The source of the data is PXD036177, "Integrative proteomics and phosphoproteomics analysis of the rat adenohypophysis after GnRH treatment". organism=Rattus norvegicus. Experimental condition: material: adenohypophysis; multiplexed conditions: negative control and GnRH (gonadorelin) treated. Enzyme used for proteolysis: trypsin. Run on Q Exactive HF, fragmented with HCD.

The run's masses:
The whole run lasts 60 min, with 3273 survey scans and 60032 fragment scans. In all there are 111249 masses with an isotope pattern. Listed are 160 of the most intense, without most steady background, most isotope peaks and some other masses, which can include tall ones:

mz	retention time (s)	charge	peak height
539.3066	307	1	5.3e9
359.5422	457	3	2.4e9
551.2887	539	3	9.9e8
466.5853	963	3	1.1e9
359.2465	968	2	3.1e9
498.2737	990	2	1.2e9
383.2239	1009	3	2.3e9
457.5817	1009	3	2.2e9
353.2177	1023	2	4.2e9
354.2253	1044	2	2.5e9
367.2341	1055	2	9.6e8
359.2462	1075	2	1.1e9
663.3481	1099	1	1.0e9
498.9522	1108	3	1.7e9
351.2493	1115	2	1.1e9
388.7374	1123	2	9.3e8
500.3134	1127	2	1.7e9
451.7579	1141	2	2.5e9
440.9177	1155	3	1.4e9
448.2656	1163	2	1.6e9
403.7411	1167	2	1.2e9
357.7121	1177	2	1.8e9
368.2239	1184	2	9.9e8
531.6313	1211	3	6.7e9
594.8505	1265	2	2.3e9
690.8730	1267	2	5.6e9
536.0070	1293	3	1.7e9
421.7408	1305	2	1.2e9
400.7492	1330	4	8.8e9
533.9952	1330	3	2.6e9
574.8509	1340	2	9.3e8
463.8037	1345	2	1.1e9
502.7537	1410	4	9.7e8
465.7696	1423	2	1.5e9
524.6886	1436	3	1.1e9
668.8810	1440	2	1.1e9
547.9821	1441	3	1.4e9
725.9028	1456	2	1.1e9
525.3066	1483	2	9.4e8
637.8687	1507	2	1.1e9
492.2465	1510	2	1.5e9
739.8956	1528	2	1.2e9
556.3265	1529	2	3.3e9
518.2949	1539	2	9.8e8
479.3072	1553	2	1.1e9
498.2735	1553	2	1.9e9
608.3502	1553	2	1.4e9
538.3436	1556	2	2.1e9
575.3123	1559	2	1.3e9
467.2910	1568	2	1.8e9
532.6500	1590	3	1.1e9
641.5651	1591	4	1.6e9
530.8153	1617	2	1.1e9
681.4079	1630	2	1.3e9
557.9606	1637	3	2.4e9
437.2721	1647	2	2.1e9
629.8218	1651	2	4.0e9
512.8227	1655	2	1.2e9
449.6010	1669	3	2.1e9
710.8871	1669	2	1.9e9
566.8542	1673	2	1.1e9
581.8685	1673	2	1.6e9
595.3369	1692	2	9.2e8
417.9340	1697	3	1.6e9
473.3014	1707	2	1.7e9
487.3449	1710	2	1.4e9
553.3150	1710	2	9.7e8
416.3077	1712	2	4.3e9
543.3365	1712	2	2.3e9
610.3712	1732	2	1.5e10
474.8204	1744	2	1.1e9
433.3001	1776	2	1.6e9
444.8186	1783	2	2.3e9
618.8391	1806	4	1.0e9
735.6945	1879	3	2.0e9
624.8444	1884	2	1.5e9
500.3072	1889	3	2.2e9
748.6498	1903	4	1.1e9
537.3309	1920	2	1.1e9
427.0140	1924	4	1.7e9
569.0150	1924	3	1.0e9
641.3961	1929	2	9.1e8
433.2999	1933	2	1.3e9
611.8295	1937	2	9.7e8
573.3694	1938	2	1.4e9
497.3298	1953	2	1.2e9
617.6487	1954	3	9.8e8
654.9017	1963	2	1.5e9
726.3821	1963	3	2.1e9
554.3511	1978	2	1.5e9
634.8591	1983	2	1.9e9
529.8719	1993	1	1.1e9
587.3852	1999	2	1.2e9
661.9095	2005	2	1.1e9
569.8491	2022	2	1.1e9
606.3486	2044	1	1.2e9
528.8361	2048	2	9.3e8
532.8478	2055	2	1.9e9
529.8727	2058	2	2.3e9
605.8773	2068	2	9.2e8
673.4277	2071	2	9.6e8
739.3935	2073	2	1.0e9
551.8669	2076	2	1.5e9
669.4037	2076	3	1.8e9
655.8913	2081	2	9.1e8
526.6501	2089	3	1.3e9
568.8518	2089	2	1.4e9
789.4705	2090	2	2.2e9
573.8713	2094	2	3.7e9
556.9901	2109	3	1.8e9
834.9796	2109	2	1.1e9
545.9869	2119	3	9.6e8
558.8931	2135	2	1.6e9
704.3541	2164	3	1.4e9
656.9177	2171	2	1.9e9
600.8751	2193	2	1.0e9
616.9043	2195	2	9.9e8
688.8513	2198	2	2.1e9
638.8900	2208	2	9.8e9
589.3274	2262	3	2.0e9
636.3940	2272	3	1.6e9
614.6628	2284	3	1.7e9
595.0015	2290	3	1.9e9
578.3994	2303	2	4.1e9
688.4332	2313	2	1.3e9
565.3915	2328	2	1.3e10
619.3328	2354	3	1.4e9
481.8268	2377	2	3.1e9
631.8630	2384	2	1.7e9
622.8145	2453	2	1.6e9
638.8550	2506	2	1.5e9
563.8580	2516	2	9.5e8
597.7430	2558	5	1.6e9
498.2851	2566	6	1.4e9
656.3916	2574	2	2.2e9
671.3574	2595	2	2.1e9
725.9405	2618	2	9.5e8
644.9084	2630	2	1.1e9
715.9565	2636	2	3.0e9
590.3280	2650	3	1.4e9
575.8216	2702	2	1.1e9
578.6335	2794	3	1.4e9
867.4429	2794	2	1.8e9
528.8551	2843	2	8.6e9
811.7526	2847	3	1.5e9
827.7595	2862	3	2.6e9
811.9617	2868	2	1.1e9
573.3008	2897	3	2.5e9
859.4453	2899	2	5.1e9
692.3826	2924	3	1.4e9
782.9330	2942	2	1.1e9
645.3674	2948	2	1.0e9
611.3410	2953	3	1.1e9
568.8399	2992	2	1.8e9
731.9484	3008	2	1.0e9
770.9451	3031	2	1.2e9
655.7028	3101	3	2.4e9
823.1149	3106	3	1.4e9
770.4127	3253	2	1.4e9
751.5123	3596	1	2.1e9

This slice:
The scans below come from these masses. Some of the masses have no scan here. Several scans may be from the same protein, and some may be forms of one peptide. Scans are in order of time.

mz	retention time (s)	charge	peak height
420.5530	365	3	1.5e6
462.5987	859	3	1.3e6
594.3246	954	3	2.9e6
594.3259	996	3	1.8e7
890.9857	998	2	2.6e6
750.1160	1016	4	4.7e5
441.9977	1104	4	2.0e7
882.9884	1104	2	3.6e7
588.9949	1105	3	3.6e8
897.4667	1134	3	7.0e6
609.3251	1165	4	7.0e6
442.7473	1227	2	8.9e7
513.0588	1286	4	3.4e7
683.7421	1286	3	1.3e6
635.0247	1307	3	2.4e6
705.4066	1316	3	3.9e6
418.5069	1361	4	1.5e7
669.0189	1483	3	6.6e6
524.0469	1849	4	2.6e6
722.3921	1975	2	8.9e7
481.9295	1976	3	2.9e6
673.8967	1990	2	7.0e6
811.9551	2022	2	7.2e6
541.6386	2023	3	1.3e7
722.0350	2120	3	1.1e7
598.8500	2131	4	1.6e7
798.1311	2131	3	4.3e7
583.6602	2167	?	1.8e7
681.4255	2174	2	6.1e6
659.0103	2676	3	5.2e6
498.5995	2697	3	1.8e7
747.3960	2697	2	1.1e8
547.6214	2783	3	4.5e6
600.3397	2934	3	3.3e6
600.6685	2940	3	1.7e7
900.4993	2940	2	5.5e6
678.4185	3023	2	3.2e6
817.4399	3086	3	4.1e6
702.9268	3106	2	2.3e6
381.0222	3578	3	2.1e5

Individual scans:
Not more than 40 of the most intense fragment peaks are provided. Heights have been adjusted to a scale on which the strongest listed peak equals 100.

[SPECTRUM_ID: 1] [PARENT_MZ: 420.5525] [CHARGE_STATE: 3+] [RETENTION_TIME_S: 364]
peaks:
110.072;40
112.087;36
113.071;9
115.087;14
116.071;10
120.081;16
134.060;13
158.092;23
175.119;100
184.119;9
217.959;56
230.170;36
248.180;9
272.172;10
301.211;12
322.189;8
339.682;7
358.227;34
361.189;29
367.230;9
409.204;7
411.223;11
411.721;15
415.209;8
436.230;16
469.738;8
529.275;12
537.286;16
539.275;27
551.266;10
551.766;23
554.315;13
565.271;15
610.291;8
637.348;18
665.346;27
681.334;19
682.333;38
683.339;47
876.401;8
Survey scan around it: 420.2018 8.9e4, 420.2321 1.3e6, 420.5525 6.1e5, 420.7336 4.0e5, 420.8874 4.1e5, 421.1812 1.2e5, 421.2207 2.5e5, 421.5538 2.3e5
Assignment: [TMT6plex]-HGDRENFR
How sure: confident, 99%
Next best: none in contention
Source protein: DDB1 and CUL4 associated factor 1 (Dcaf1, A0ABK0LL35)
Ion assignments:
m/z 175.119: y1
m/z 322.189: y2
m/z 436.230: y3
m/z 565.271: y4
m/z 361.189: y5 2+
m/z 367.230: b1
m/z 184.119: b1 2+
m/z 539.275: b3
m/z 469.738: b6 2+
m/z 158.092: y1-NH3
m/z 876.401: y7-NH3
m/z 339.682: b4-NH3 2+
m/z 110.072: Imm-H
m/z 112.087: Imm-R-NH3
m/z 120.081: Imm-F
m/z 230.170: whole tag

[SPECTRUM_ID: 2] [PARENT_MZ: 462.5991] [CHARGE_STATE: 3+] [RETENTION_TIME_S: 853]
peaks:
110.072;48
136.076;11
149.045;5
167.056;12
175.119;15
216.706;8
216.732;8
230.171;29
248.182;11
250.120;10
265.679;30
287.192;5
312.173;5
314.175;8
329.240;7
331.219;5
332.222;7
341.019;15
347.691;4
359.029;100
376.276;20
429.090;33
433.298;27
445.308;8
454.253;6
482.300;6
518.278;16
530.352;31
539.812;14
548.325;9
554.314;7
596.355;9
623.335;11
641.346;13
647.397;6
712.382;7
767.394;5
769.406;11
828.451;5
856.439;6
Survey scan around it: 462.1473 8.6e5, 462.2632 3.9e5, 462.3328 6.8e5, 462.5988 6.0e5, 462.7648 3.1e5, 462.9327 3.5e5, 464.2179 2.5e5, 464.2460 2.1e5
Assignment: [TMT6plex]-GPP[Oxidation]GSAGSPGK[TMT6plex]
How sure: likely, 70%
Next best: none in contention
Source protein: Collagen alpha-1(I) chain (Col1a1, P02454), if the peptide is right
Ion assignments:
m/z 376.276: y1
m/z 433.298: y2
m/z 530.352: y3
m/z 265.679: y3 2+
m/z 287.192: b1
m/z 554.314: b4
m/z 641.346: b5
m/z 712.382: b6
m/z 769.406: b7
m/z 856.439: b8
m/z 623.335: b5-H2O
m/z 230.171: whole tag

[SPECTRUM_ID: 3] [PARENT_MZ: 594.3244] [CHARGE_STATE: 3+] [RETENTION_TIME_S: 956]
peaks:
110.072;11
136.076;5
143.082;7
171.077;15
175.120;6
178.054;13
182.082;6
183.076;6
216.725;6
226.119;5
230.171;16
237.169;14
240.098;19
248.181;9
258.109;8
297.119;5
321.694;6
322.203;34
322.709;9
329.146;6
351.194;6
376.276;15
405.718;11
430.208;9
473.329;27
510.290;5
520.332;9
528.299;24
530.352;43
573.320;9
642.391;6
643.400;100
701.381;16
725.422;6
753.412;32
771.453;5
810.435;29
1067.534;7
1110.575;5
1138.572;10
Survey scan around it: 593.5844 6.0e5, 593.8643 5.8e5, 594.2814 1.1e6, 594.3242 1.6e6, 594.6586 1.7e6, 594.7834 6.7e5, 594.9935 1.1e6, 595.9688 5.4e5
Assignment: [TMT6plex]-GPSGPQGP[Oxidation]SGAP[Oxidation]GPK[TMT6plex]
How sure: likely, 75%
Next best: none in contention
Source protein: Collagen alpha-1(I) chain (Col1a1, P02454), if the peptide is right
Ion assignments:
m/z 376.276: y1
m/z 473.329: y2
m/z 237.169: y2 2+
m/z 530.352: y3
m/z 643.400: y4
m/z 322.203: y4 2+
m/z 771.453: y6
m/z 528.299: b4
m/z 753.412: b6
m/z 810.435: b7
m/z 1067.534: b10
m/z 1138.572: b11
m/z 510.290: b4-H2O
m/z 1110.575: a11
m/z 143.082: internal GP[Oxidation]-CO
m/z 171.077: internal GP[Oxidation]
m/z 226.119: internal PQ
m/z 240.098: internal GP[Oxidation]S-H2O
m/z 258.109: internal GP[Oxidation]S
m/z 329.146: internal P[Oxidation]SGA
m/z 230.171: whole tag

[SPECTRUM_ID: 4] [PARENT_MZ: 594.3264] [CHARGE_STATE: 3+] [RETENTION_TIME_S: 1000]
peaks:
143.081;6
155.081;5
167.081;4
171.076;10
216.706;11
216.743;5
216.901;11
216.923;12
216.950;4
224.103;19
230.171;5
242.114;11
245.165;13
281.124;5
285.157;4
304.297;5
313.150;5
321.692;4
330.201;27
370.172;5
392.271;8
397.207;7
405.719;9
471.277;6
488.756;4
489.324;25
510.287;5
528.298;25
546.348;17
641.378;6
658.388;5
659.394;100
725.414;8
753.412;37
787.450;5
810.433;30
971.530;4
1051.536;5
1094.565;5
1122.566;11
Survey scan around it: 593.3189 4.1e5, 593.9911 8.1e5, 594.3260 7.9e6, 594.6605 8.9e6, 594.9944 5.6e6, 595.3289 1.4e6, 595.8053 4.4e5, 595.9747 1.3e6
Assignment: [TMT6plex]-GPSGPQGPSGAP[Oxidation]GP[Oxidation]K[TMT6plex]
How sure: probable, 90%
Next best: none in contention
Source protein: Collagen alpha-1(I) chain (Col1a1, P02454)
Ion assignments:
m/z 489.324: y2
m/z 245.165: y2 2+
m/z 546.348: y3
m/z 659.394: y4
m/z 330.201: y4 2+
m/z 787.450: y6
m/z 971.530: y8
m/z 471.277: b3
m/z 528.298: b4
m/z 753.412: b6
m/z 810.433: b7
m/z 1051.536: b10
m/z 1122.566: b11
m/z 641.378: y4-H2O
m/z 321.692: y4-NH3 2+
m/z 510.287: b4-H2O
m/z 725.414: a6
m/z 143.081: internal P[Oxidation]G-CO
m/z 155.081: internal GP
m/z 171.076: internal P[Oxidation]G
m/z 224.103: internal PSG-H2O
m/z 242.114: internal PSG
m/z 313.150: internal PSGA
m/z 370.172: internal SGPQ
m/z 230.171: whole tag

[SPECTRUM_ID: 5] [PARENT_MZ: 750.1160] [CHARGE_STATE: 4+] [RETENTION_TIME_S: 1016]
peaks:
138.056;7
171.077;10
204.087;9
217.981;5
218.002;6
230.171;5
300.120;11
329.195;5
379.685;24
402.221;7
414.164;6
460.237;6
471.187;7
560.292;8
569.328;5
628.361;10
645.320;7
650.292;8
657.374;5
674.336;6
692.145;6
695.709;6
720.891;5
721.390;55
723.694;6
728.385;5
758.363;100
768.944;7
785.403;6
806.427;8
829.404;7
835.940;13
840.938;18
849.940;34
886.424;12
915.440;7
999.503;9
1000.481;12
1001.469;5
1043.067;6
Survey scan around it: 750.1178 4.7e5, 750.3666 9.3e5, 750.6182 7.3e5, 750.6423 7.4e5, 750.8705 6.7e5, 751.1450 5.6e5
Assignment: [TMT6plex]-GDTGPAGP[Oxidation]K[TMT6plex]GEP[Oxidation]GSP[Oxidation]GENGAP[Oxidation]GQMGPR
How sure: likely, 75%
Next best: none in contention
Source protein: Collagen alpha-1(I) chain (Col1a1, P02454), if the peptide is right
Ion assignments:
m/z 329.195: y3
m/z 460.237: y4
m/z 645.320: y6
m/z 758.363: y7
m/z 379.685: y7 2+
m/z 829.404: y8
m/z 886.424: y9
m/z 1000.481: y10
m/z 650.292: y13 2+
m/z 402.221: b2
m/z 560.292: b4
m/z 728.385: b6
m/z 785.403: b7
m/z 628.361: b9 2+
m/z 721.390: b11 2+
m/z 806.427: b13 2+
m/z 849.940: b14 2+
m/z 999.503: b17 2+
m/z 840.938: b14-H2O 2+
m/z 171.077: internal GP[Oxidation]
m/z 300.120: internal GEP[Oxidation]
m/z 414.164: internal P[Oxidation]GEN
m/z 471.187: internal P[Oxidation]GENG
m/z 230.171: whole tag

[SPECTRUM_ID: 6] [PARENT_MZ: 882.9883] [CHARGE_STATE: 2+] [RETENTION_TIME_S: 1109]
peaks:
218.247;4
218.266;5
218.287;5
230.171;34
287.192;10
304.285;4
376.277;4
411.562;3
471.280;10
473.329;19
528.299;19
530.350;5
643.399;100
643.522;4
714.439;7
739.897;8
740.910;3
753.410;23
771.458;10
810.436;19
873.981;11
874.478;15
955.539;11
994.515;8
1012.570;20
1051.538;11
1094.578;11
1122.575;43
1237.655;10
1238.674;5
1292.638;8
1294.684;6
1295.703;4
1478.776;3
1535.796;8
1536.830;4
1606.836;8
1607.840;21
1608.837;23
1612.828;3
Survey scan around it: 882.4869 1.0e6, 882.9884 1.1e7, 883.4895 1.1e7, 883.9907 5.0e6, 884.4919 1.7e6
Relative to scan 4, the neutral mass is about 16.00 Da lighter. Recurring here: scan 4's b3, b4, b6, b7, b10 and b11. Moved by the same mass: scan 4's y2 to 473.329, y3 to 530.350, y4 to 643.399, y6 to 771.458, y8 to 955.539.
Assignment: [TMT6plex]-GPSGPQGPSGAP[Oxidation]GPK[TMT6plex]
How sure: probable, 90%
Next best: none in contention
Source protein: Collagen alpha-1(I) chain (Col1a1, P02454)
Ion assignments:
m/z 376.277: y1
m/z 473.329: y2
m/z 530.350: y3
m/z 643.399: y4
m/z 714.439: y5
m/z 771.458: y6
m/z 955.539: y8
m/z 1012.570: y9
m/z 1294.684: y12
m/z 1478.776: y14
m/z 739.897: y14 2+
m/z 287.192: b1
m/z 471.280: b3
m/z 528.299: b4
m/z 753.410: b6
m/z 810.436: b7
m/z 994.515: b9
m/z 1051.538: b10
m/z 1122.575: b11
m/z 1292.638: b13
m/z 1094.578: a11
m/z 873.981: prec-H2O 2+
m/z 874.478: prec-NH3 2+
m/z 230.171: whole tag

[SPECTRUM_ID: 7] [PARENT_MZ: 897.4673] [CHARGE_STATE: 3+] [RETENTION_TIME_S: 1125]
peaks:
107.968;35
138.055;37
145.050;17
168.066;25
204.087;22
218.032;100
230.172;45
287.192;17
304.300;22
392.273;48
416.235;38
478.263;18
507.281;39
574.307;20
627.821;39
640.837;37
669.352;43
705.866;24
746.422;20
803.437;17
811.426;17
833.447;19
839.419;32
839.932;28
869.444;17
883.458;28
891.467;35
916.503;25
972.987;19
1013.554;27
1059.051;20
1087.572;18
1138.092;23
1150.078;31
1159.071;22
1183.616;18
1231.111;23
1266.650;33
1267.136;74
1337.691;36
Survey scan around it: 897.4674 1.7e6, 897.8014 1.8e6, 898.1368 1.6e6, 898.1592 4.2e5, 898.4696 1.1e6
Assignment: [TMT6plex]-GETGPAGRP[Oxidation]GEVGPP[Oxidation]GPP[Oxidation]GP[Oxidation]AGEK[TMT6plex]
How sure: likely, 70%
Next best: none in contention
Source protein: Collagen alpha-1(I) chain (Col1a1, P02454), if the peptide is right
Ion assignments:
m/z 746.422: y5
m/z 803.437: y6
m/z 916.503: y7
m/z 1013.554: y8
m/z 507.281: y8 2+
m/z 1183.616: y10
m/z 640.837: y11 2+
m/z 1337.691: y12
m/z 669.352: y12 2+
m/z 1059.051: y20 2+
m/z 1087.572: y21 2+
m/z 1138.092: y22 2+
m/z 287.192: b1
m/z 416.235: b2
m/z 574.307: b4
m/z 478.263: b8 2+
m/z 627.821: b11 2+
m/z 705.866: b13 2+
m/z 839.419: b16 2+
m/z 972.987: b19 2+
m/z 891.467: prec-H2O 3+
m/z 230.172: whole tag

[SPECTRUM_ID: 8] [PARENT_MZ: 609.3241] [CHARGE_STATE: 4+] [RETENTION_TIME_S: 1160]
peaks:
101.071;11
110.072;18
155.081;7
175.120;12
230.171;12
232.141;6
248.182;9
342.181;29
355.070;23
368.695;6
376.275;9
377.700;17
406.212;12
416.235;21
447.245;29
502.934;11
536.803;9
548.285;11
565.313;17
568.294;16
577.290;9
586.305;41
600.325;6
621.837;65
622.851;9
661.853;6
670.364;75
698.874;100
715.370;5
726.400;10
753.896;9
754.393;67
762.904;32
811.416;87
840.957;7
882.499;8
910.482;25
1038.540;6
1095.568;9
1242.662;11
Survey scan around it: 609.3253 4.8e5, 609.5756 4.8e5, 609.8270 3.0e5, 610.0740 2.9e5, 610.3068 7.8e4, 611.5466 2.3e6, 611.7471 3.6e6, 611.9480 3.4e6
Assignment: [TMT6plex]-GEP[Oxidation]GPAGVQGPP[Oxidation]GPAGEEGK[TMT6plex]R
How sure: likely, 75%
Next best: none in contention
Source protein: Collagen alpha-1(I) chain (Col1a1, P02454), if the peptide is right
Ion assignments:
m/z 175.120: y1
m/z 536.803: y8 2+
m/z 565.313: y9 2+
m/z 1242.662: y10
m/z 621.837: y10 2+
m/z 670.364: y11 2+
m/z 447.245: y11 3+
m/z 698.874: y12 2+
m/z 762.904: y13 2+
m/z 416.235: b2
m/z 586.305: b4
m/z 754.393: b6
m/z 811.416: b7
m/z 910.482: b8
m/z 1038.540: b9
m/z 1095.568: b10
m/z 661.853: y11-NH3 2+
m/z 753.896: y13-H2O 2+
m/z 568.294: b4-H2O
m/z 726.400: a6
m/z 155.081: internal GP
m/z 101.071: Imm-Q
m/z 230.171: whole tag

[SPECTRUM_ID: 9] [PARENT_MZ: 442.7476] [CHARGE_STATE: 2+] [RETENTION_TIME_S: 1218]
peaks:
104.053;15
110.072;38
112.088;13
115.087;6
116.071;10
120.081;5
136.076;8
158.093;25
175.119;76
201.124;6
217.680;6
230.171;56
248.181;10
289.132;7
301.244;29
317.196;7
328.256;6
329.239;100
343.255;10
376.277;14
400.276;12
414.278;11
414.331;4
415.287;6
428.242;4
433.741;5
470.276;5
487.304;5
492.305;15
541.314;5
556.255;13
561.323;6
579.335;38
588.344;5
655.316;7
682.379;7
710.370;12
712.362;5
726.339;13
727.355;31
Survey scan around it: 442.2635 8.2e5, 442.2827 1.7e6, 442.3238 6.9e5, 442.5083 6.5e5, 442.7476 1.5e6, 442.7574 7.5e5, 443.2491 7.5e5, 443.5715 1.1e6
Assignment: unidentified

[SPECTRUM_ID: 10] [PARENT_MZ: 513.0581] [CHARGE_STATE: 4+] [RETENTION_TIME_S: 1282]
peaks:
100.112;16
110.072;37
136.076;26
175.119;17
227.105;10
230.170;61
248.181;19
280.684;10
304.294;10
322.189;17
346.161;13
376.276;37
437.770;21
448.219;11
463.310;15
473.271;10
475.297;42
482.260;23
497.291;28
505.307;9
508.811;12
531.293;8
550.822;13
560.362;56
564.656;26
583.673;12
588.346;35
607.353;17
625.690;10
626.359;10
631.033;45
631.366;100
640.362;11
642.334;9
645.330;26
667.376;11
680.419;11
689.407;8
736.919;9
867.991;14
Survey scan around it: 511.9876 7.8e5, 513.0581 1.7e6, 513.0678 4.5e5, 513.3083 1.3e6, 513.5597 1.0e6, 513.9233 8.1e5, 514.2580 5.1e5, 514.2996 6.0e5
Assignment: [TMT6plex]-AGFSK[TMT6plex]PEASRPSK[TMT6plex]
How sure: confident, 99%
Next best: none in contention
Source protein: NADH:ubiquinone oxidoreductase subunit V3 (Ndufv3, G3V644)
Ion assignments:
m/z 376.276: y1
m/z 463.310: y2
m/z 560.362: y3
m/z 280.684: y3 2+
m/z 437.770: y6 2+
m/z 550.822: y8 2+
m/z 583.673: y12 3+
m/z 475.297: b5 2+
m/z 588.346: b7 2+
m/z 667.376: b9 2+
m/z 497.291: b10 3+
m/z 736.919: b10-NH3 2+
m/z 230.170: whole tag

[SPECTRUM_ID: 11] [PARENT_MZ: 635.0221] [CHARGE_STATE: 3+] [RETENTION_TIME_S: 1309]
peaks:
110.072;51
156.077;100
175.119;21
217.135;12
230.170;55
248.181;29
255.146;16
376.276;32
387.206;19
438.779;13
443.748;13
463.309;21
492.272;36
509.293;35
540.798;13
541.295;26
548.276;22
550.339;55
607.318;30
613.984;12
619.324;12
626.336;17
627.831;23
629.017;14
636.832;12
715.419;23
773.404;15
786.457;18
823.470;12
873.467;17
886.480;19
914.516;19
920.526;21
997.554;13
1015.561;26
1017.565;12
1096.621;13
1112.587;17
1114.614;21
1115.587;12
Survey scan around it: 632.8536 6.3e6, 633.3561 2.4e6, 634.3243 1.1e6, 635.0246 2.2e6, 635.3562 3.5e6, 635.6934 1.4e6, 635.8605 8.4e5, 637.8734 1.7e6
Assignment: [TMT6plex]-EREELPPSSVSSK[TMT6plex]
How sure: confident, 99%
Next best: none in contention
Source protein: RAB11-binding protein RELCH (Relch, A0A8I5ZRA1)
Ion assignments:
m/z 376.276: y1
m/z 463.309: y2
m/z 550.339: y3
m/z 823.470: y6
m/z 920.526: y7
m/z 509.293: y8 2+
m/z 773.404: b4
m/z 387.206: b4 2+
m/z 886.480: b5
m/z 443.748: b5 2+
m/z 492.272: b6 2+
m/z 540.798: b7 2+
m/z 627.831: b9 2+
m/z 619.324: b9-NH3 2+
m/z 629.017: prec-H2O 3+
m/z 230.170: whole tag

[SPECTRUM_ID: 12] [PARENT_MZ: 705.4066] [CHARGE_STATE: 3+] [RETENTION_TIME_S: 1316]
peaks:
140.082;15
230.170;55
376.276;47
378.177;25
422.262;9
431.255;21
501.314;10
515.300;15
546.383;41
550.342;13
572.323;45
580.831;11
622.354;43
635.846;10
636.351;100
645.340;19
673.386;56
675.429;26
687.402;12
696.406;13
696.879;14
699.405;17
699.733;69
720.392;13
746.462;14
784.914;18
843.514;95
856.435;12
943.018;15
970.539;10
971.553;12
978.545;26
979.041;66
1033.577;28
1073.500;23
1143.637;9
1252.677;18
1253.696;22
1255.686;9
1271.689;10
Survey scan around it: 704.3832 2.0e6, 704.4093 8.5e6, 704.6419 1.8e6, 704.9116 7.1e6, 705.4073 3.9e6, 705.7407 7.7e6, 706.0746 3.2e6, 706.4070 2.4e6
Assignment: [TMT6plex]-GGC[Carbamidomethyl]K[TMT6plex]PANQPAEGLK[TMT6plex]
How sure: confident, 99%
Next best: none in contention
Source protein: GPRIN family member 3 (Gprin3, A0ABK0LZG4)
Ion assignments:
m/z 376.276: y1
m/z 546.383: y3
m/z 675.429: y4
m/z 746.462: y5
m/z 843.514: y6
m/z 422.262: y6 2+
m/z 1253.696: y10
m/z 431.255: b4 2+
m/z 515.300: b6 2+
m/z 1143.637: b7
m/z 572.323: b7 2+
m/z 1271.689: b8
m/z 636.351: b8 2+
m/z 720.392: b10 2+
m/z 784.914: b11 2+
m/z 699.405: prec-H2O 3+
m/z 699.733: prec-NH3 3+
m/z 230.170: whole tag

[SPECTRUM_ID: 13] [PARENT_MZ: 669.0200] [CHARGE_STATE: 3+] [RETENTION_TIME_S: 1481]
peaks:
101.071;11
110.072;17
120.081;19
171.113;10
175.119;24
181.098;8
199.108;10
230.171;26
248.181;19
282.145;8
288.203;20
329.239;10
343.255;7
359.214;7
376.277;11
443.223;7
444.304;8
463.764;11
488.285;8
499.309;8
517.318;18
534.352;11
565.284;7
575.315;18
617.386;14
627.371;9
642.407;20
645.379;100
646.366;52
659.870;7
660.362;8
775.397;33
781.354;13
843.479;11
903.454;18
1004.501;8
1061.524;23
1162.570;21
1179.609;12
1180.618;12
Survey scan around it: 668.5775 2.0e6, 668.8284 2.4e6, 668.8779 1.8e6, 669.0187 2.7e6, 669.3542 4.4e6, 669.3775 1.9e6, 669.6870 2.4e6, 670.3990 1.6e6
Assignment: [TMT6plex]-VSTQPTTGTQEASAELR
How sure: confident, 99%
Next best: none in contention
Source protein: NADH:ubiquinone oxidoreductase subunit V3 (Ndufv3, G3V644)
Ion assignments:
m/z 175.119: y1
m/z 288.203: y2
m/z 488.285: y4
m/z 575.315: y5
m/z 775.397: y7
m/z 903.454: y8
m/z 1004.501: y9
m/z 1061.524: y10
m/z 1162.570: y11
m/z 329.239: b1
m/z 517.318: b3
m/z 645.379: b4
m/z 843.479: b6
m/z 443.223: y8-H2O 2+
m/z 499.309: b3-H2O
m/z 627.371: b4-H2O
m/z 617.386: a4
m/z 171.113: internal PT-CO
m/z 181.098: internal PT-H2O
m/z 199.108: internal PT
m/z 101.071: Imm-Q
m/z 230.171: whole tag

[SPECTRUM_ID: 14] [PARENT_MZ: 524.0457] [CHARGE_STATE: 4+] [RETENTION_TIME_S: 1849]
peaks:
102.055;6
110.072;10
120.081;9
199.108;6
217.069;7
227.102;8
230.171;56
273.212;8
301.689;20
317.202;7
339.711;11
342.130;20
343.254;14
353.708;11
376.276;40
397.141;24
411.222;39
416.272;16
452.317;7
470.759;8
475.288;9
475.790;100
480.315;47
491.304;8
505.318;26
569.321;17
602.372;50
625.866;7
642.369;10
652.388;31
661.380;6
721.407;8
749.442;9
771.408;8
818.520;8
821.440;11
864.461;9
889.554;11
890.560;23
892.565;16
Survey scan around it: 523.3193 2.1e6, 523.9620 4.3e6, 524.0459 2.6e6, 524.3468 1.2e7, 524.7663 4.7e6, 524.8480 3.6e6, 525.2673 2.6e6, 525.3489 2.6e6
Assignment: [TMT6plex]-VSPEEAIK[TMT6plex]C[Carbamidomethyl]EDK[TMT6plex] picked at isotope +1
How sure: confident, 99%
Next best: none in contention
Source protein: Eukaryotic translation initiation factor 2 subunit 1 (Eif2s1, P68101)
Ion assignments:
m/z 376.276: y1
m/z 491.304: y2
m/z 569.321: y5 2+
m/z 625.866: y6 2+
m/z 661.380: y7 2+
m/z 416.272: b2
m/z 642.369: b4
m/z 771.408: b5
m/z 102.055: Imm-E
m/z 230.171: whole tag

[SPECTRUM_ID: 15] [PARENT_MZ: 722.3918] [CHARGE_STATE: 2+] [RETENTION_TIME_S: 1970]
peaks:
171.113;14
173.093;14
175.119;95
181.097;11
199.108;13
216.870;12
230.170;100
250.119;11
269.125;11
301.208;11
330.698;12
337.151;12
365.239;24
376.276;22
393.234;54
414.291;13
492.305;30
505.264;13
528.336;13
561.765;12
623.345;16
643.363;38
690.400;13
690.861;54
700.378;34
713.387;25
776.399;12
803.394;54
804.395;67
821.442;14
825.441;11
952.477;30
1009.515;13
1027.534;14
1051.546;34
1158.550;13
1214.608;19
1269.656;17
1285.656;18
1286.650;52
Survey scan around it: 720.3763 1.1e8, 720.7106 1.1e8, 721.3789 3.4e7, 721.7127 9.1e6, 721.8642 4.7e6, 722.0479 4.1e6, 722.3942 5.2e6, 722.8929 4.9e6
Assignment: [TMT6plex]-YVMTTTTLER
How sure: confident, 99%
Next best: none in contention
Source protein: Eukaryotic translation initiation factor 2 subunit 1 (Eif2s1, P68101)
Ion assignments:
m/z 175.119: y1
m/z 821.442: y7
m/z 952.477: y8
m/z 1051.546: y9
m/z 393.234: b1
m/z 492.305: b2
m/z 623.345: b3
m/z 825.441: b5
m/z 1027.534: b7
m/z 1269.656: b9
m/z 1009.515: b7-H2O
m/z 365.239: a1
m/z 713.387: prec-H2O 2+
m/z 230.170: whole tag

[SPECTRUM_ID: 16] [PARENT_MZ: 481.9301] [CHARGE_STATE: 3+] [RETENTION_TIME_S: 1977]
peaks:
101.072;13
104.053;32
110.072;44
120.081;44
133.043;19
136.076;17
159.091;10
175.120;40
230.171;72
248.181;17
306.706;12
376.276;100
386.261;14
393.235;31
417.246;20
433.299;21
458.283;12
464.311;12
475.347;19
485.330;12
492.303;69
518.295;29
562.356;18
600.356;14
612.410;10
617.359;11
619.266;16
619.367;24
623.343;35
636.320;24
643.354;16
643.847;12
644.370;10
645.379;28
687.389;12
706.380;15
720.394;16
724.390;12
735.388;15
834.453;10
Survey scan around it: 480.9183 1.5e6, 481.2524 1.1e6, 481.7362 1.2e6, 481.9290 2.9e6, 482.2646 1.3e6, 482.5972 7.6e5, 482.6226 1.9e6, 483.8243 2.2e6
The same neutral mass as scan 15, in a different charge state and at about the same time. Recurring here: scan 15's b1, b2, b3 and y1.
Assignment: [TMT6plex]-YVMTTTTLER
How sure: confident, 99%
Next best: none in contention
Source protein: Eukaryotic translation initiation factor 2 subunit 1 (Eif2s1, P68101)
Ion assignments:
m/z 175.120: y1
m/z 417.246: y3
m/z 518.295: y4
m/z 720.394: y6
m/z 393.235: b1
m/z 492.303: b2
m/z 623.343: b3
m/z 724.390: b4
m/z 706.380: b4-H2O
m/z 464.311: a2
m/z 104.053: Imm-M
m/z 136.076: Imm-Y
m/z 230.171: whole tag

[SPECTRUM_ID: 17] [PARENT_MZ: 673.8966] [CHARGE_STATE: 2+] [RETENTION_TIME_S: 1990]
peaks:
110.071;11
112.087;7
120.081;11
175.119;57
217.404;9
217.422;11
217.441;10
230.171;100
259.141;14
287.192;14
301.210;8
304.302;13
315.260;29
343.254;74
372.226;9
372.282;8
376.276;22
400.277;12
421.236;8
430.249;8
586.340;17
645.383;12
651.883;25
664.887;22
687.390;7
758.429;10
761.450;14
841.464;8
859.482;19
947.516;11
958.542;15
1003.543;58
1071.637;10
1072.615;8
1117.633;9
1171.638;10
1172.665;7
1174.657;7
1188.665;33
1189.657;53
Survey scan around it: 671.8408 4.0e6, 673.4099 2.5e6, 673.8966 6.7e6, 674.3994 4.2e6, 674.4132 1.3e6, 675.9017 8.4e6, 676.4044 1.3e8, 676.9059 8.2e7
Assignment: [TMT6plex]-GLGETATVLTR
How sure: confident, 99%
Next best: none in contention
Source protein: DDB1 and CUL4 associated factor 1 (Dcaf1, A0ABK0LL35)
Ion assignments:
m/z 175.119: y1
m/z 761.450: y7
m/z 947.516: y9
m/z 287.192: b1
m/z 400.277: b2
m/z 586.340: b4
m/z 687.390: b5
m/z 758.429: b6
m/z 859.482: b7
m/z 958.542: b8
m/z 1071.637: b9
m/z 1172.665: b10
m/z 259.141: y2-NH3
m/z 372.226: y3-NH3
m/z 841.464: b7-H2O
m/z 372.282: a2
m/z 664.887: prec-H2O 2+
m/z 112.087: Imm-R-NH3
m/z 230.171: whole tag

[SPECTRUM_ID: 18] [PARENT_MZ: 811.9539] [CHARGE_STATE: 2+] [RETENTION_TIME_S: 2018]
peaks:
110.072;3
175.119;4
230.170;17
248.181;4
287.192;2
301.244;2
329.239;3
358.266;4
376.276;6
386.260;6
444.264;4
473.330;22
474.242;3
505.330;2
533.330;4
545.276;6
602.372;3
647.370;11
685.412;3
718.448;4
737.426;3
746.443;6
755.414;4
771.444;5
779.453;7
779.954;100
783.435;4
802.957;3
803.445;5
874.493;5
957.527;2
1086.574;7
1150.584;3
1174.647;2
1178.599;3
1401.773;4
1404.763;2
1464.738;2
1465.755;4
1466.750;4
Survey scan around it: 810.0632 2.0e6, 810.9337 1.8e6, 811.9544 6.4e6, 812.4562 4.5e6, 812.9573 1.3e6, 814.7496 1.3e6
Assignment: [TMT6plex]-GVFNVQM[Oxidation]EPK[TMT6plex]
How sure: confident, 99%
Next best: none in contention
Source protein: Eukaryotic translation initiation factor 2 subunit 1 (Eif2s1, P68101)
Ion assignments:
m/z 376.276: y1
m/z 473.330: y2
m/z 602.372: y3
m/z 287.192: b1
m/z 386.260: b2
m/z 533.330: b3
m/z 647.370: b4
m/z 746.443: b5
m/z 874.493: b6
m/z 1150.584: b8
m/z 685.412: y4-CH4SO
m/z 1086.574: b8-CH4SO
m/z 358.266: a2
m/z 505.330: a3
m/z 718.448: a5
m/z 779.954: prec-CH4SO 2+
m/z 802.957: prec-H2O 2+
m/z 803.445: prec-NH3 2+
m/z 230.170: whole tag

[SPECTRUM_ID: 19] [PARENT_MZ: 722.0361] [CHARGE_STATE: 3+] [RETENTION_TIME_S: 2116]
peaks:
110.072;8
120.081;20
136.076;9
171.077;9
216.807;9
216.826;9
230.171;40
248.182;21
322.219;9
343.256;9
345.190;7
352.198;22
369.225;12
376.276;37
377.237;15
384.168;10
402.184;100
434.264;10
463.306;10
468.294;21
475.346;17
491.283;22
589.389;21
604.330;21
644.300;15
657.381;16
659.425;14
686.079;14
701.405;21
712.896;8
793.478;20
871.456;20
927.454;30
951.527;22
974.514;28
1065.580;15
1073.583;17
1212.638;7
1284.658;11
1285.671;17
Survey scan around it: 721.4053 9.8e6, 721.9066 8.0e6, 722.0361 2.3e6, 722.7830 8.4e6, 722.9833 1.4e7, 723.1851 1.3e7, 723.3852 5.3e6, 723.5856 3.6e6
Assignment: [TMT6plex]-EYGPYETYEGSPVSK[TMT6plex]
How sure: possible, 60%
Next best: none in contention
Source protein: Ribonucleoside-diphosphate reductase (Rrm1, A0A8I5Y915), if the peptide is right
Ion assignments:
m/z 376.276: y1
m/z 463.306: y2
m/z 659.425: y4
m/z 136.076: Imm-Y
m/z 230.171: whole tag
Probably co-isolated: [TMT6plex]-FNPVTGEVPPR, charge 2, m/z 721.40; its peaks: y3 369.225, y4 468.294, b2 491.283, y9 951.527, b7 974.514, b8 1073.583

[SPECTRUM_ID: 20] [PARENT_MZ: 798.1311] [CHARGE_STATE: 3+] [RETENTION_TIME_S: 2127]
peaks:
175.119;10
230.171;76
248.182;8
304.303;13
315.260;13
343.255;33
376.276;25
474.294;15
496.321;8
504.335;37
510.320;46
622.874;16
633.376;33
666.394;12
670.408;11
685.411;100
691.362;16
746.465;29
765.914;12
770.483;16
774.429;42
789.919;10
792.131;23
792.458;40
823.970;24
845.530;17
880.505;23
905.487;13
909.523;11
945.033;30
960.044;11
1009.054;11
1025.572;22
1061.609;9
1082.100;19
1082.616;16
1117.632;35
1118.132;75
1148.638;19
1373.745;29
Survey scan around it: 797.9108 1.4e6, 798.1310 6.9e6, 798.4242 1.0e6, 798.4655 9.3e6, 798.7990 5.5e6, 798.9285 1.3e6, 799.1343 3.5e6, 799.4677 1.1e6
Assignment: [TMT6plex]-LMTSK[TMT6plex]PQSSEVLEQK[TMT6plex]
How sure: confident, 99%
Next best: none in contention
Source protein: NADH:ubiquinone oxidoreductase subunit V3 (Ndufv3, G3V644)
Ion assignments:
m/z 376.276: y1
m/z 504.335: y2
m/z 633.376: y3
m/z 746.465: y4
m/z 845.530: y5
m/z 1061.609: y7
m/z 1148.638: y8
m/z 1373.745: y10
m/z 909.523: y12 2+
m/z 960.044: y13 2+
m/z 1025.572: y14 2+
m/z 343.255: b1
m/z 474.294: b2
m/z 510.320: b5 2+
m/z 622.874: b7 2+
m/z 666.394: b8 2+
m/z 774.429: b10 2+
m/z 823.970: b11 2+
m/z 880.505: b12 2+
m/z 945.033: b13 2+
m/z 1009.054: b14 2+
m/z 765.914: b10-NH3 2+
m/z 315.260: a1
m/z 792.131: prec-H2O 3+
m/z 792.458: prec-NH3 3+
m/z 670.408: internal SK[TMT6plex]PQ
m/z 230.171: whole tag

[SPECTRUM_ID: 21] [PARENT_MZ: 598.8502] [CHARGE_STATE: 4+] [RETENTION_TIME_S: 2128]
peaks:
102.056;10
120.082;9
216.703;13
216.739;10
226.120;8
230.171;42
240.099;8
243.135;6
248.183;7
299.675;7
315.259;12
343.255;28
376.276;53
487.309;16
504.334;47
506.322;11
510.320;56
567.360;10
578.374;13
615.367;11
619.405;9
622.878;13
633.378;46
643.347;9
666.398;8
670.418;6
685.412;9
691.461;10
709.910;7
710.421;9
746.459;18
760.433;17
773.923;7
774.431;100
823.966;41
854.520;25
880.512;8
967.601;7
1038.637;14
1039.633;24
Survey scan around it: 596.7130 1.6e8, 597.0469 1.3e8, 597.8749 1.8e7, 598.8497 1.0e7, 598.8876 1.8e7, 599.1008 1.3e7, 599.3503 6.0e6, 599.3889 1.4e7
Same neutral mass as scan 20, at another charge and at about the same time. The peaks in common include that scan's b8 2+, b10 2+, b11 2+, b12 2+, y1, y2, y3 and y4.
Assignment: [TMT6plex]-LMTSK[TMT6plex]PQSSEVLEQK[TMT6plex]
How sure: confident, 99%
Next best: none in contention
Source protein: NADH:ubiquinone oxidoreductase subunit V3 (Ndufv3, G3V644)
Ion assignments:
m/z 376.276: y1
m/z 504.334: y2
m/z 633.378: y3
m/z 746.459: y4
m/z 343.255: b1
m/z 510.320: b5 2+
m/z 622.878: b7 2+
m/z 666.398: b8 2+
m/z 709.910: b9 2+
m/z 774.431: b10 2+
m/z 823.966: b11 2+
m/z 880.512: b12 2+
m/z 487.309: y2-NH3
m/z 615.367: y3-H2O
m/z 315.259: a1
m/z 226.120: internal PQ
m/z 243.135: internal LE
m/z 102.056: Imm-E
m/z 230.171: whole tag

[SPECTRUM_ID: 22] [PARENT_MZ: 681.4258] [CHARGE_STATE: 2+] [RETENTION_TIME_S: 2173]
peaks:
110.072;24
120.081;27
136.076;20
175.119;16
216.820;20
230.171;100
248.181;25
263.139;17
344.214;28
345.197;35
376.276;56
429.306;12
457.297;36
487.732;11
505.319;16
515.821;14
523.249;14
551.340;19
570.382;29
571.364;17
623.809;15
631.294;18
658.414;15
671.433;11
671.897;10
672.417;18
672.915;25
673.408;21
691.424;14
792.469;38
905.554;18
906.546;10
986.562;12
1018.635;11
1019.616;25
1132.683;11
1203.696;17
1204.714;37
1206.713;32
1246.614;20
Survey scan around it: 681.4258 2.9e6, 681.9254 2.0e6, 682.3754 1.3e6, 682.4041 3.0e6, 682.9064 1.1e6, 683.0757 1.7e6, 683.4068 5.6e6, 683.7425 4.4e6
Assignment: [TMT6plex]-NLITSVEK[TMT6plex]
How sure: confident, 99%
Next best: none in contention
Source protein: Toll-like receptor 3 (Tlr3, A0A0G2JXV2)
Ion assignments:
m/z 376.276: y1
m/z 505.319: y2
m/z 691.424: y4
m/z 792.469: y5
m/z 905.554: y6
m/z 1018.635: y7
m/z 344.214: b1
m/z 457.297: b2
m/z 570.382: b3
m/z 671.433: b4
m/z 673.408: y4-H2O
m/z 429.306: a2
m/z 672.417: prec-H2O 2+
m/z 672.915: prec-NH3 2+
m/z 230.171: whole tag

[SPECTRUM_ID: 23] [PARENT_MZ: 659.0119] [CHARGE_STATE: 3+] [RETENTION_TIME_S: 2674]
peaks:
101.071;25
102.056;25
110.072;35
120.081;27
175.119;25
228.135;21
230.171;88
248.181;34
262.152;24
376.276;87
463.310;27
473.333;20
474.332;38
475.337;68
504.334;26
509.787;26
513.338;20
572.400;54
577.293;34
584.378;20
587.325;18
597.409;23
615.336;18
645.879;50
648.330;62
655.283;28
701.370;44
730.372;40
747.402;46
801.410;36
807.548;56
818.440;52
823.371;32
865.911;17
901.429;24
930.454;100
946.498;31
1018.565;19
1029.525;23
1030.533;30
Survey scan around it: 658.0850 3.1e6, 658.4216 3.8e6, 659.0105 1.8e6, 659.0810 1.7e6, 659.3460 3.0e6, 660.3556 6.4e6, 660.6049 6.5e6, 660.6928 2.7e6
Assignment: [TMT6plex]-AWQDAEVQAVASVESR
How sure: confident, 99%
Next best: none in contention
Source protein: GPRIN family member 3 (Gprin3, A0ABK0LZG4)
Ion assignments:
m/z 175.119: y1
m/z 262.152: y2
m/z 577.293: y5
m/z 648.330: y6
m/z 747.402: y7
m/z 818.440: y8
m/z 946.498: y9
m/z 730.372: b4
m/z 801.410: b5
m/z 930.454: b6
m/z 1029.525: b7
m/z 101.071: Imm-Q
m/z 102.056: Imm-E
m/z 230.171: whole tag

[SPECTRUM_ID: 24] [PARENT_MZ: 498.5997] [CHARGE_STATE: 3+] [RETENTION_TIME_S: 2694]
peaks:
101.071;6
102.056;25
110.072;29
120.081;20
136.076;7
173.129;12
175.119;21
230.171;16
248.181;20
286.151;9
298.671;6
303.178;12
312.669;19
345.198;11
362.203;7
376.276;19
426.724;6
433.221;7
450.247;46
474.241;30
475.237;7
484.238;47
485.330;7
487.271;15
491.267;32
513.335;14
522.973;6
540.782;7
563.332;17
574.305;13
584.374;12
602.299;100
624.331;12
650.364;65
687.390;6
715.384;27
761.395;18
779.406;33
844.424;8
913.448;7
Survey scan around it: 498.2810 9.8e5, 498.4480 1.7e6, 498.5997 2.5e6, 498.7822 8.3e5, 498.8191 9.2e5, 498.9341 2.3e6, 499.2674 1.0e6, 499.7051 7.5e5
Assignment: [TMT6plex]-DEQLESLFQR
How sure: confident, 99%
Next best: none in contention
Source protein: Eukaryotic translation initiation factor 2 subunit 1 (Eif2s1, P68101)
Ion assignments:
m/z 175.119: y1
m/z 303.178: y2
m/z 450.247: y3
m/z 563.332: y4
m/z 650.364: y5
m/z 779.406: y6
m/z 345.198: b1
m/z 474.241: b2
m/z 602.299: b3
m/z 715.384: b4
m/z 844.424: b5
m/z 286.151: y2-NH3
m/z 433.221: y3-NH3
m/z 761.395: y6-H2O
m/z 913.448: b6-H2O
m/z 574.305: a3
m/z 687.390: a4
m/z 101.071: Imm-Q
m/z 102.056: Imm-E
m/z 120.081: Imm-F
m/z 230.171: whole tag

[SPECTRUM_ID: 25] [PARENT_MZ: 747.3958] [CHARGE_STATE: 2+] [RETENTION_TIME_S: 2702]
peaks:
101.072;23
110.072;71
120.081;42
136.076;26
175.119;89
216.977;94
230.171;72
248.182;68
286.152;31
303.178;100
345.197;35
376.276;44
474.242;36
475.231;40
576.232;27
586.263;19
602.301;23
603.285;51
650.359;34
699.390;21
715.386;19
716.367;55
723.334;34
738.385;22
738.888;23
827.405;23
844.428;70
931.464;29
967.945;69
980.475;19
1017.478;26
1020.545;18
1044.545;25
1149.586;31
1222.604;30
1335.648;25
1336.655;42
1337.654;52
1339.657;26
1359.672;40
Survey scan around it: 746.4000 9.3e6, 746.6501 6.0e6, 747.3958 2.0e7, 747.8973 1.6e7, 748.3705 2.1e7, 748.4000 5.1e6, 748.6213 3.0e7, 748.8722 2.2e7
The same neutral mass as scan 24, in a different charge state and at about the same time. Shared peaks include that scan's b1, b2, b3, b4, b5, y1, y2 and y5.
Assignment: [TMT6plex]-DEQLESLFQR
How sure: confident, 99%
Next best: none in contention
Source protein: Eukaryotic translation initiation factor 2 subunit 1 (Eif2s1, P68101)
Ion assignments:
m/z 175.119: y1
m/z 303.178: y2
m/z 650.359: y5
m/z 1020.545: y8
m/z 1149.586: y9
m/z 345.197: b1
m/z 474.242: b2
m/z 602.301: b3
m/z 715.386: b4
m/z 844.428: b5
m/z 931.464: b6
m/z 1044.545: b7
m/z 286.152: y2-NH3
m/z 827.405: b5-NH3
m/z 738.385: prec-H2O 2+
m/z 738.888: prec-NH3 2+
m/z 101.072: Imm-Q
m/z 120.081: Imm-F
m/z 230.171: whole tag

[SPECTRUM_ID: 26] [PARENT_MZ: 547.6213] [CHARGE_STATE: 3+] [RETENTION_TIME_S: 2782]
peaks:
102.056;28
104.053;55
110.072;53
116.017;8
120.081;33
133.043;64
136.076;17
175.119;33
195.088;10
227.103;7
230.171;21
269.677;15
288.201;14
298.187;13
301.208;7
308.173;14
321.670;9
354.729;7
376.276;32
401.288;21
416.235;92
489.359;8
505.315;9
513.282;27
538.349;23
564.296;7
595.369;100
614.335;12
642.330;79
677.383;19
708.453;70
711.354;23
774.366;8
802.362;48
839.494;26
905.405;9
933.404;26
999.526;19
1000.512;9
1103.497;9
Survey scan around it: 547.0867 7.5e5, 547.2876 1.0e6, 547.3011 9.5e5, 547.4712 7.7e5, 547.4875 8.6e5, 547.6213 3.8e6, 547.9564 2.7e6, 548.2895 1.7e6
Assignment: [TMT6plex]-ADPEC[Carbamidomethyl]MLGHLLR
How sure: confident, 99%
Next best: none in contention
Source protein: DDB1 and CUL4 associated factor 1 (Dcaf1, A0ABK0LL35)
Ion assignments:
m/z 175.119: y1
m/z 288.201: y2
m/z 401.288: y3
m/z 538.349: y4
m/z 269.677: y4 2+
m/z 595.369: y5
m/z 298.187: y5 2+
m/z 708.453: y6
m/z 354.729: y6 2+
m/z 839.494: y7
m/z 999.526: y8
m/z 301.208: b1
m/z 416.235: b2
m/z 513.282: b3
m/z 642.330: b4
m/z 802.362: b5
m/z 933.404: b6
m/z 614.335: a4
m/z 774.366: a5
m/z 905.405: a6
m/z 195.088: internal GH
m/z 227.103: internal PE
m/z 308.173: internal LGH
m/z 102.056: Imm-E
m/z 104.053: Imm-M
m/z 110.072: Imm-H
m/z 133.043: Imm-C(cam)
m/z 230.171: whole tag

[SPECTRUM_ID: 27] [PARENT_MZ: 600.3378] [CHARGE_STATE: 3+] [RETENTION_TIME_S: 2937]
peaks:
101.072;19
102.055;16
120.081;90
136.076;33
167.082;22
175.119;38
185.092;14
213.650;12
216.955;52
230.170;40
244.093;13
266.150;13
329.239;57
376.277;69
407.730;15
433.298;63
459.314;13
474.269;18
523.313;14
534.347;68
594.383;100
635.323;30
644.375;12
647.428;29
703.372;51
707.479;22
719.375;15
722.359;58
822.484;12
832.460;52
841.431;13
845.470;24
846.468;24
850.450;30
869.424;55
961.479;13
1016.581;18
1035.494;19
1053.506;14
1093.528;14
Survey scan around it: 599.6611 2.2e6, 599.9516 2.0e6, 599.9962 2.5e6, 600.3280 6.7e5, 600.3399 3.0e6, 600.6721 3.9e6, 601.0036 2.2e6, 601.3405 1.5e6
Assignment: [TMT6plex]-VPPAINQFTQALDR
How sure: confident, 99%
Next best: none in contention
Source protein: Large ribosomal subunit protein eL8 (Rpl7a, P62425)
Ion assignments:
m/z 175.119: y1
m/z 474.269: y4
m/z 703.372: y6
m/z 850.450: y7
m/z 329.239: b1
m/z 594.383: b4
m/z 707.479: b5
m/z 961.479: y8-NH3
m/z 266.150: internal PPA
m/z 101.072: Imm-Q
m/z 120.081: Imm-F
m/z 230.170: whole tag

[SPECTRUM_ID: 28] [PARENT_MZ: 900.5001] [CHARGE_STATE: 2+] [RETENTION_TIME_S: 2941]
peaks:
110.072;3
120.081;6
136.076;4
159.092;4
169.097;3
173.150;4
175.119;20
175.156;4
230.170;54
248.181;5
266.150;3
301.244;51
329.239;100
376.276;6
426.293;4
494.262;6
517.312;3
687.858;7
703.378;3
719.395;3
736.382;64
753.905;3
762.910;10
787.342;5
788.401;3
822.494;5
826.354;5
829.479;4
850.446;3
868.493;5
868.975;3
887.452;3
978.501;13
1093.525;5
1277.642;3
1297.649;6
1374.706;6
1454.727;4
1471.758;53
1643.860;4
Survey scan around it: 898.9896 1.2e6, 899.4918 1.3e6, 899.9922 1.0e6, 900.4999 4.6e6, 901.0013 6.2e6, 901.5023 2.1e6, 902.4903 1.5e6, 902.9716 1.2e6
Compared with scan 27, this peptide measures about 0.99 Da heavier. Shared peaks include scan 27's b1, y1, y6 and y7.
Assignment: [TMT6plex]-VPPAIN[Deamidated]QFTQALDR
How sure: confident, 99%
Next best: none in contention
Source protein: Large ribosomal subunit protein eL8 (Rpl7a, P62425)
Ion assignments:
m/z 175.119: y1
m/z 703.378: y6
m/z 850.446: y7
m/z 978.501: y8
m/z 1093.525: y9
m/z 1277.642: y11
m/z 1374.706: y12
m/z 687.858: y12 2+
m/z 1471.758: y13
m/z 736.382: y13 2+
m/z 329.239: b1
m/z 426.293: b2
m/z 822.494: b6
m/z 1454.727: y13-NH3
m/z 301.244: a1
m/z 169.097: internal PA
m/z 266.150: internal PPA
m/z 494.262: internal PPAIN[Deamidated]
m/z 120.081: Imm-F
m/z 230.170: whole tag

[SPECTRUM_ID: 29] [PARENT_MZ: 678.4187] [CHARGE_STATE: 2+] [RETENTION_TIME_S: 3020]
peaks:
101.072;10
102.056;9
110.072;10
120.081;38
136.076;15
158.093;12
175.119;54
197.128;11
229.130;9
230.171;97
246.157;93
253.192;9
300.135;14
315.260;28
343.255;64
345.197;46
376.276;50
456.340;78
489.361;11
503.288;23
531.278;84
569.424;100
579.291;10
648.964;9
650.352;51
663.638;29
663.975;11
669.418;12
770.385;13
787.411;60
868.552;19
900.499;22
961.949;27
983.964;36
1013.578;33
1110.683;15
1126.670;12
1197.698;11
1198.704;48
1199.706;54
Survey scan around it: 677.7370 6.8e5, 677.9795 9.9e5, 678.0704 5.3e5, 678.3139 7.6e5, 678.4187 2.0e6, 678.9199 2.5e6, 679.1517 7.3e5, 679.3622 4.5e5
Assignment: no peptide assigned

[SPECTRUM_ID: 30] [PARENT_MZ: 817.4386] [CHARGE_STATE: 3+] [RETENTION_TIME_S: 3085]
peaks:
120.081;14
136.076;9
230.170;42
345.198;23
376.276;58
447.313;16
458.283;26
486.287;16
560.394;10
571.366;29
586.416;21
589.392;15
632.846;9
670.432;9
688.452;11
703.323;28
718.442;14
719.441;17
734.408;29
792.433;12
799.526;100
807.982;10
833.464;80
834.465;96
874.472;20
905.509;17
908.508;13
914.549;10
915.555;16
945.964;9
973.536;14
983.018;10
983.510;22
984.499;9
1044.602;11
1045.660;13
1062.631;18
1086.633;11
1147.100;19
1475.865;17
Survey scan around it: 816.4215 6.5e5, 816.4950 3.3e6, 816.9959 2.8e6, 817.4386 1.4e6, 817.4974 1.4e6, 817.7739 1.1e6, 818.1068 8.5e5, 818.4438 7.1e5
Assignment: unidentified

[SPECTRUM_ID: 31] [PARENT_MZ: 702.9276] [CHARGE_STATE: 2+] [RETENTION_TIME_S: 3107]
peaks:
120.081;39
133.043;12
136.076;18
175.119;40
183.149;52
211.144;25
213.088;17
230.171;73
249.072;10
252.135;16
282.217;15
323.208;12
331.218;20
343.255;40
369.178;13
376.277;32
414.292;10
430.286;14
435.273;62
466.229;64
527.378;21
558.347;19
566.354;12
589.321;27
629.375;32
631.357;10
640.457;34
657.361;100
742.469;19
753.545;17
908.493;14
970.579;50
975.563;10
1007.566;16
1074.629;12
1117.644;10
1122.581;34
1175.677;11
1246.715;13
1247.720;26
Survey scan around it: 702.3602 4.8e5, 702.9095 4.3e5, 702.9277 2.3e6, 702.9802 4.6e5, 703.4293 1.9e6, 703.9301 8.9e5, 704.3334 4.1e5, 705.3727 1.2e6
Assignment: [TMT6plex]-TVQALIDFIR
How sure: confident, 99%
Next best: none in contention
Source protein: Ubiquitin-like protein ATG12 (Atg12, Q2TBJ5)
Ion assignments:
m/z 175.119: y1
m/z 435.273: y3
m/z 975.563: y8
m/z 1074.629: y9
m/z 331.218: b1
m/z 430.286: b2
m/z 558.347: b3
m/z 629.375: b4
m/z 742.469: b5
m/z 970.579: b7
m/z 1117.644: b8
m/z 120.081: Imm-F
m/z 230.171: whole tag

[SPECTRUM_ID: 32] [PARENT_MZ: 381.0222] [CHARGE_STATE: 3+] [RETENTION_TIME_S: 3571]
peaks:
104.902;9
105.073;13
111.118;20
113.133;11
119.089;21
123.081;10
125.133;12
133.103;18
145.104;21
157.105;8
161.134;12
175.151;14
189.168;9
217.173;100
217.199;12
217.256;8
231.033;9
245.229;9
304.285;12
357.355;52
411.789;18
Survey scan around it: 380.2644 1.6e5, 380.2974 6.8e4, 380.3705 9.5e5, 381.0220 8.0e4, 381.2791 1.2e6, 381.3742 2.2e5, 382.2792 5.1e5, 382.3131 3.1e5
Assignment: unidentified

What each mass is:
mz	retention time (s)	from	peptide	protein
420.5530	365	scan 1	[TMT6plex]-HGDRENFR	Dcaf1
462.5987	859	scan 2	[TMT6plex]-GPP[Oxidation]GSAGSPGK[TMT6plex] (uncertain)	Col1a1, if the peptide is right
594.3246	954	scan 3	[TMT6plex]-GPSGPQGP[Oxidation]SGAP[Oxidation]GPK[TMT6plex] (uncertain)	Col1a1, if the peptide is right
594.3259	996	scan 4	[TMT6plex]-GPSGPQGPSGAP[Oxidation]GP[Oxidation]K[TMT6plex]	Col1a1
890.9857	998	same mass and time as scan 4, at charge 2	[TMT6plex]-GPSGPQGPSGAP[Oxidation]GP[Oxidation]K[TMT6plex]	Col1a1
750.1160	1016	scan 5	[TMT6plex]-GDTGPAGP[Oxidation]K[TMT6plex]GEP[Oxidation]GSP[Oxidation]GENGAP[Oxidation]GQMGPR (uncertain)	Col1a1, if the peptide is right
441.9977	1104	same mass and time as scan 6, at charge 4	[TMT6plex]-GPSGPQGPSGAP[Oxidation]GPK[TMT6plex]	Col1a1
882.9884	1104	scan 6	[TMT6plex]-GPSGPQGPSGAP[Oxidation]GPK[TMT6plex]	Col1a1
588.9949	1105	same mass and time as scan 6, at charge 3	[TMT6plex]-GPSGPQGPSGAP[Oxidation]GPK[TMT6plex]	Col1a1
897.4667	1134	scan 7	[TMT6plex]-GETGPAGRP[Oxidation]GEVGPP[Oxidation]GPP[Oxidation]GP[Oxidation]AGEK[TMT6plex] (uncertain)	Col1a1, if the peptide is right
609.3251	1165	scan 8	[TMT6plex]-GEP[Oxidation]GPAGVQGPP[Oxidation]GPAGEEGK[TMT6plex]R (uncertain)	Col1a1, if the peptide is right
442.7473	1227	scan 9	unknown	-
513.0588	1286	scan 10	[TMT6plex]-AGFSK[TMT6plex]PEASRPSK[TMT6plex]	Ndufv3
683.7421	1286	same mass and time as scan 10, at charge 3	[TMT6plex]-AGFSK[TMT6plex]PEASRPSK[TMT6plex]	Ndufv3
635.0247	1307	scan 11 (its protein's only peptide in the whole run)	[TMT6plex]-EREELPPSSVSSK[TMT6plex]	Relch (rests on one peptide)
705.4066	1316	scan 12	[TMT6plex]-GGC[Carbamidomethyl]K[TMT6plex]PANQPAEGLK[TMT6plex]	Gprin3
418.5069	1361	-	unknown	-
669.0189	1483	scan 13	[TMT6plex]-VSTQPTTGTQEASAELR	Ndufv3
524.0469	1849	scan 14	[TMT6plex]-VSPEEAIK[TMT6plex]C[Carbamidomethyl]EDK[TMT6plex] picked at isotope +1	Eif2s1
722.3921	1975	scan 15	[TMT6plex]-YVMTTTTLER	Eif2s1
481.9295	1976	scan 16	[TMT6plex]-YVMTTTTLER	Eif2s1
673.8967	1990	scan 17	[TMT6plex]-GLGETATVLTR	Dcaf1
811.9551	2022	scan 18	[TMT6plex]-GVFNVQM[Oxidation]EPK[TMT6plex]	Eif2s1
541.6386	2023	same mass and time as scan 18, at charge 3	[TMT6plex]-GVFNVQM[Oxidation]EPK[TMT6plex]	Eif2s1
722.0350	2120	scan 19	[TMT6plex]-EYGPYETYEGSPVSK[TMT6plex] (uncertain)	Rrm1, if the peptide is right
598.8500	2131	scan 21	[TMT6plex]-LMTSK[TMT6plex]PQSSEVLEQK[TMT6plex]	Ndufv3
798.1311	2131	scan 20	[TMT6plex]-LMTSK[TMT6plex]PQSSEVLEQK[TMT6plex]	Ndufv3
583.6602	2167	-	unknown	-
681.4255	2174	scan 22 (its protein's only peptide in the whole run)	[TMT6plex]-NLITSVEK[TMT6plex]	Tlr3 (rests on one peptide)
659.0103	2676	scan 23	[TMT6plex]-AWQDAEVQAVASVESR	Gprin3
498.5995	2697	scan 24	[TMT6plex]-DEQLESLFQR	Eif2s1
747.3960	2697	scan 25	[TMT6plex]-DEQLESLFQR	Eif2s1
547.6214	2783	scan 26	[TMT6plex]-ADPEC[Carbamidomethyl]MLGHLLR	Dcaf1
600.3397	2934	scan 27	[TMT6plex]-VPPAINQFTQALDR	Rpl7a
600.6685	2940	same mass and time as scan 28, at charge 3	[TMT6plex]-VPPAIN[Deamidated]QFTQALDR	Rpl7a
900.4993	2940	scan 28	[TMT6plex]-VPPAIN[Deamidated]QFTQALDR	Rpl7a
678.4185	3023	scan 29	unknown	-
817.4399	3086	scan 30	unknown	-
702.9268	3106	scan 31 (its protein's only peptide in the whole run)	[TMT6plex]-TVQALIDFIR	Atg12 (rests on one peptide)
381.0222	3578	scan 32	unknown	-

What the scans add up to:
- Scans 1, 17 and 26: 3 peptides of DDB1 and CUL4 associated factor 1 (Dcaf1, A0ABK0LL35). These scans cover residues 65-76, 271-278 and 861-871 of its 1529 residues.
- Scans 10, 13, 20 and 21: 3 peptides of NADH:ubiquinone oxidoreductase subunit V3 (Ndufv3, G3V644). These scans cover residues 173-185, 237-251 and 288-304 of its 458 residues.
- Scans 12 and 23: 2 peptides of GPRIN family member 3 (Gprin3, A0ABK0LZG4). These scans cover residues 361-376 and 454-467 of its 812 residues.
- Scans 14, 15, 16, 18, 24 and 25: 4 peptides of Eukaryotic translation initiation factor 2 subunit 1 (Eif2s1, P68101). These scans cover residues 90-101, 124-133, 235-244 and 267-276 of its 315 residues.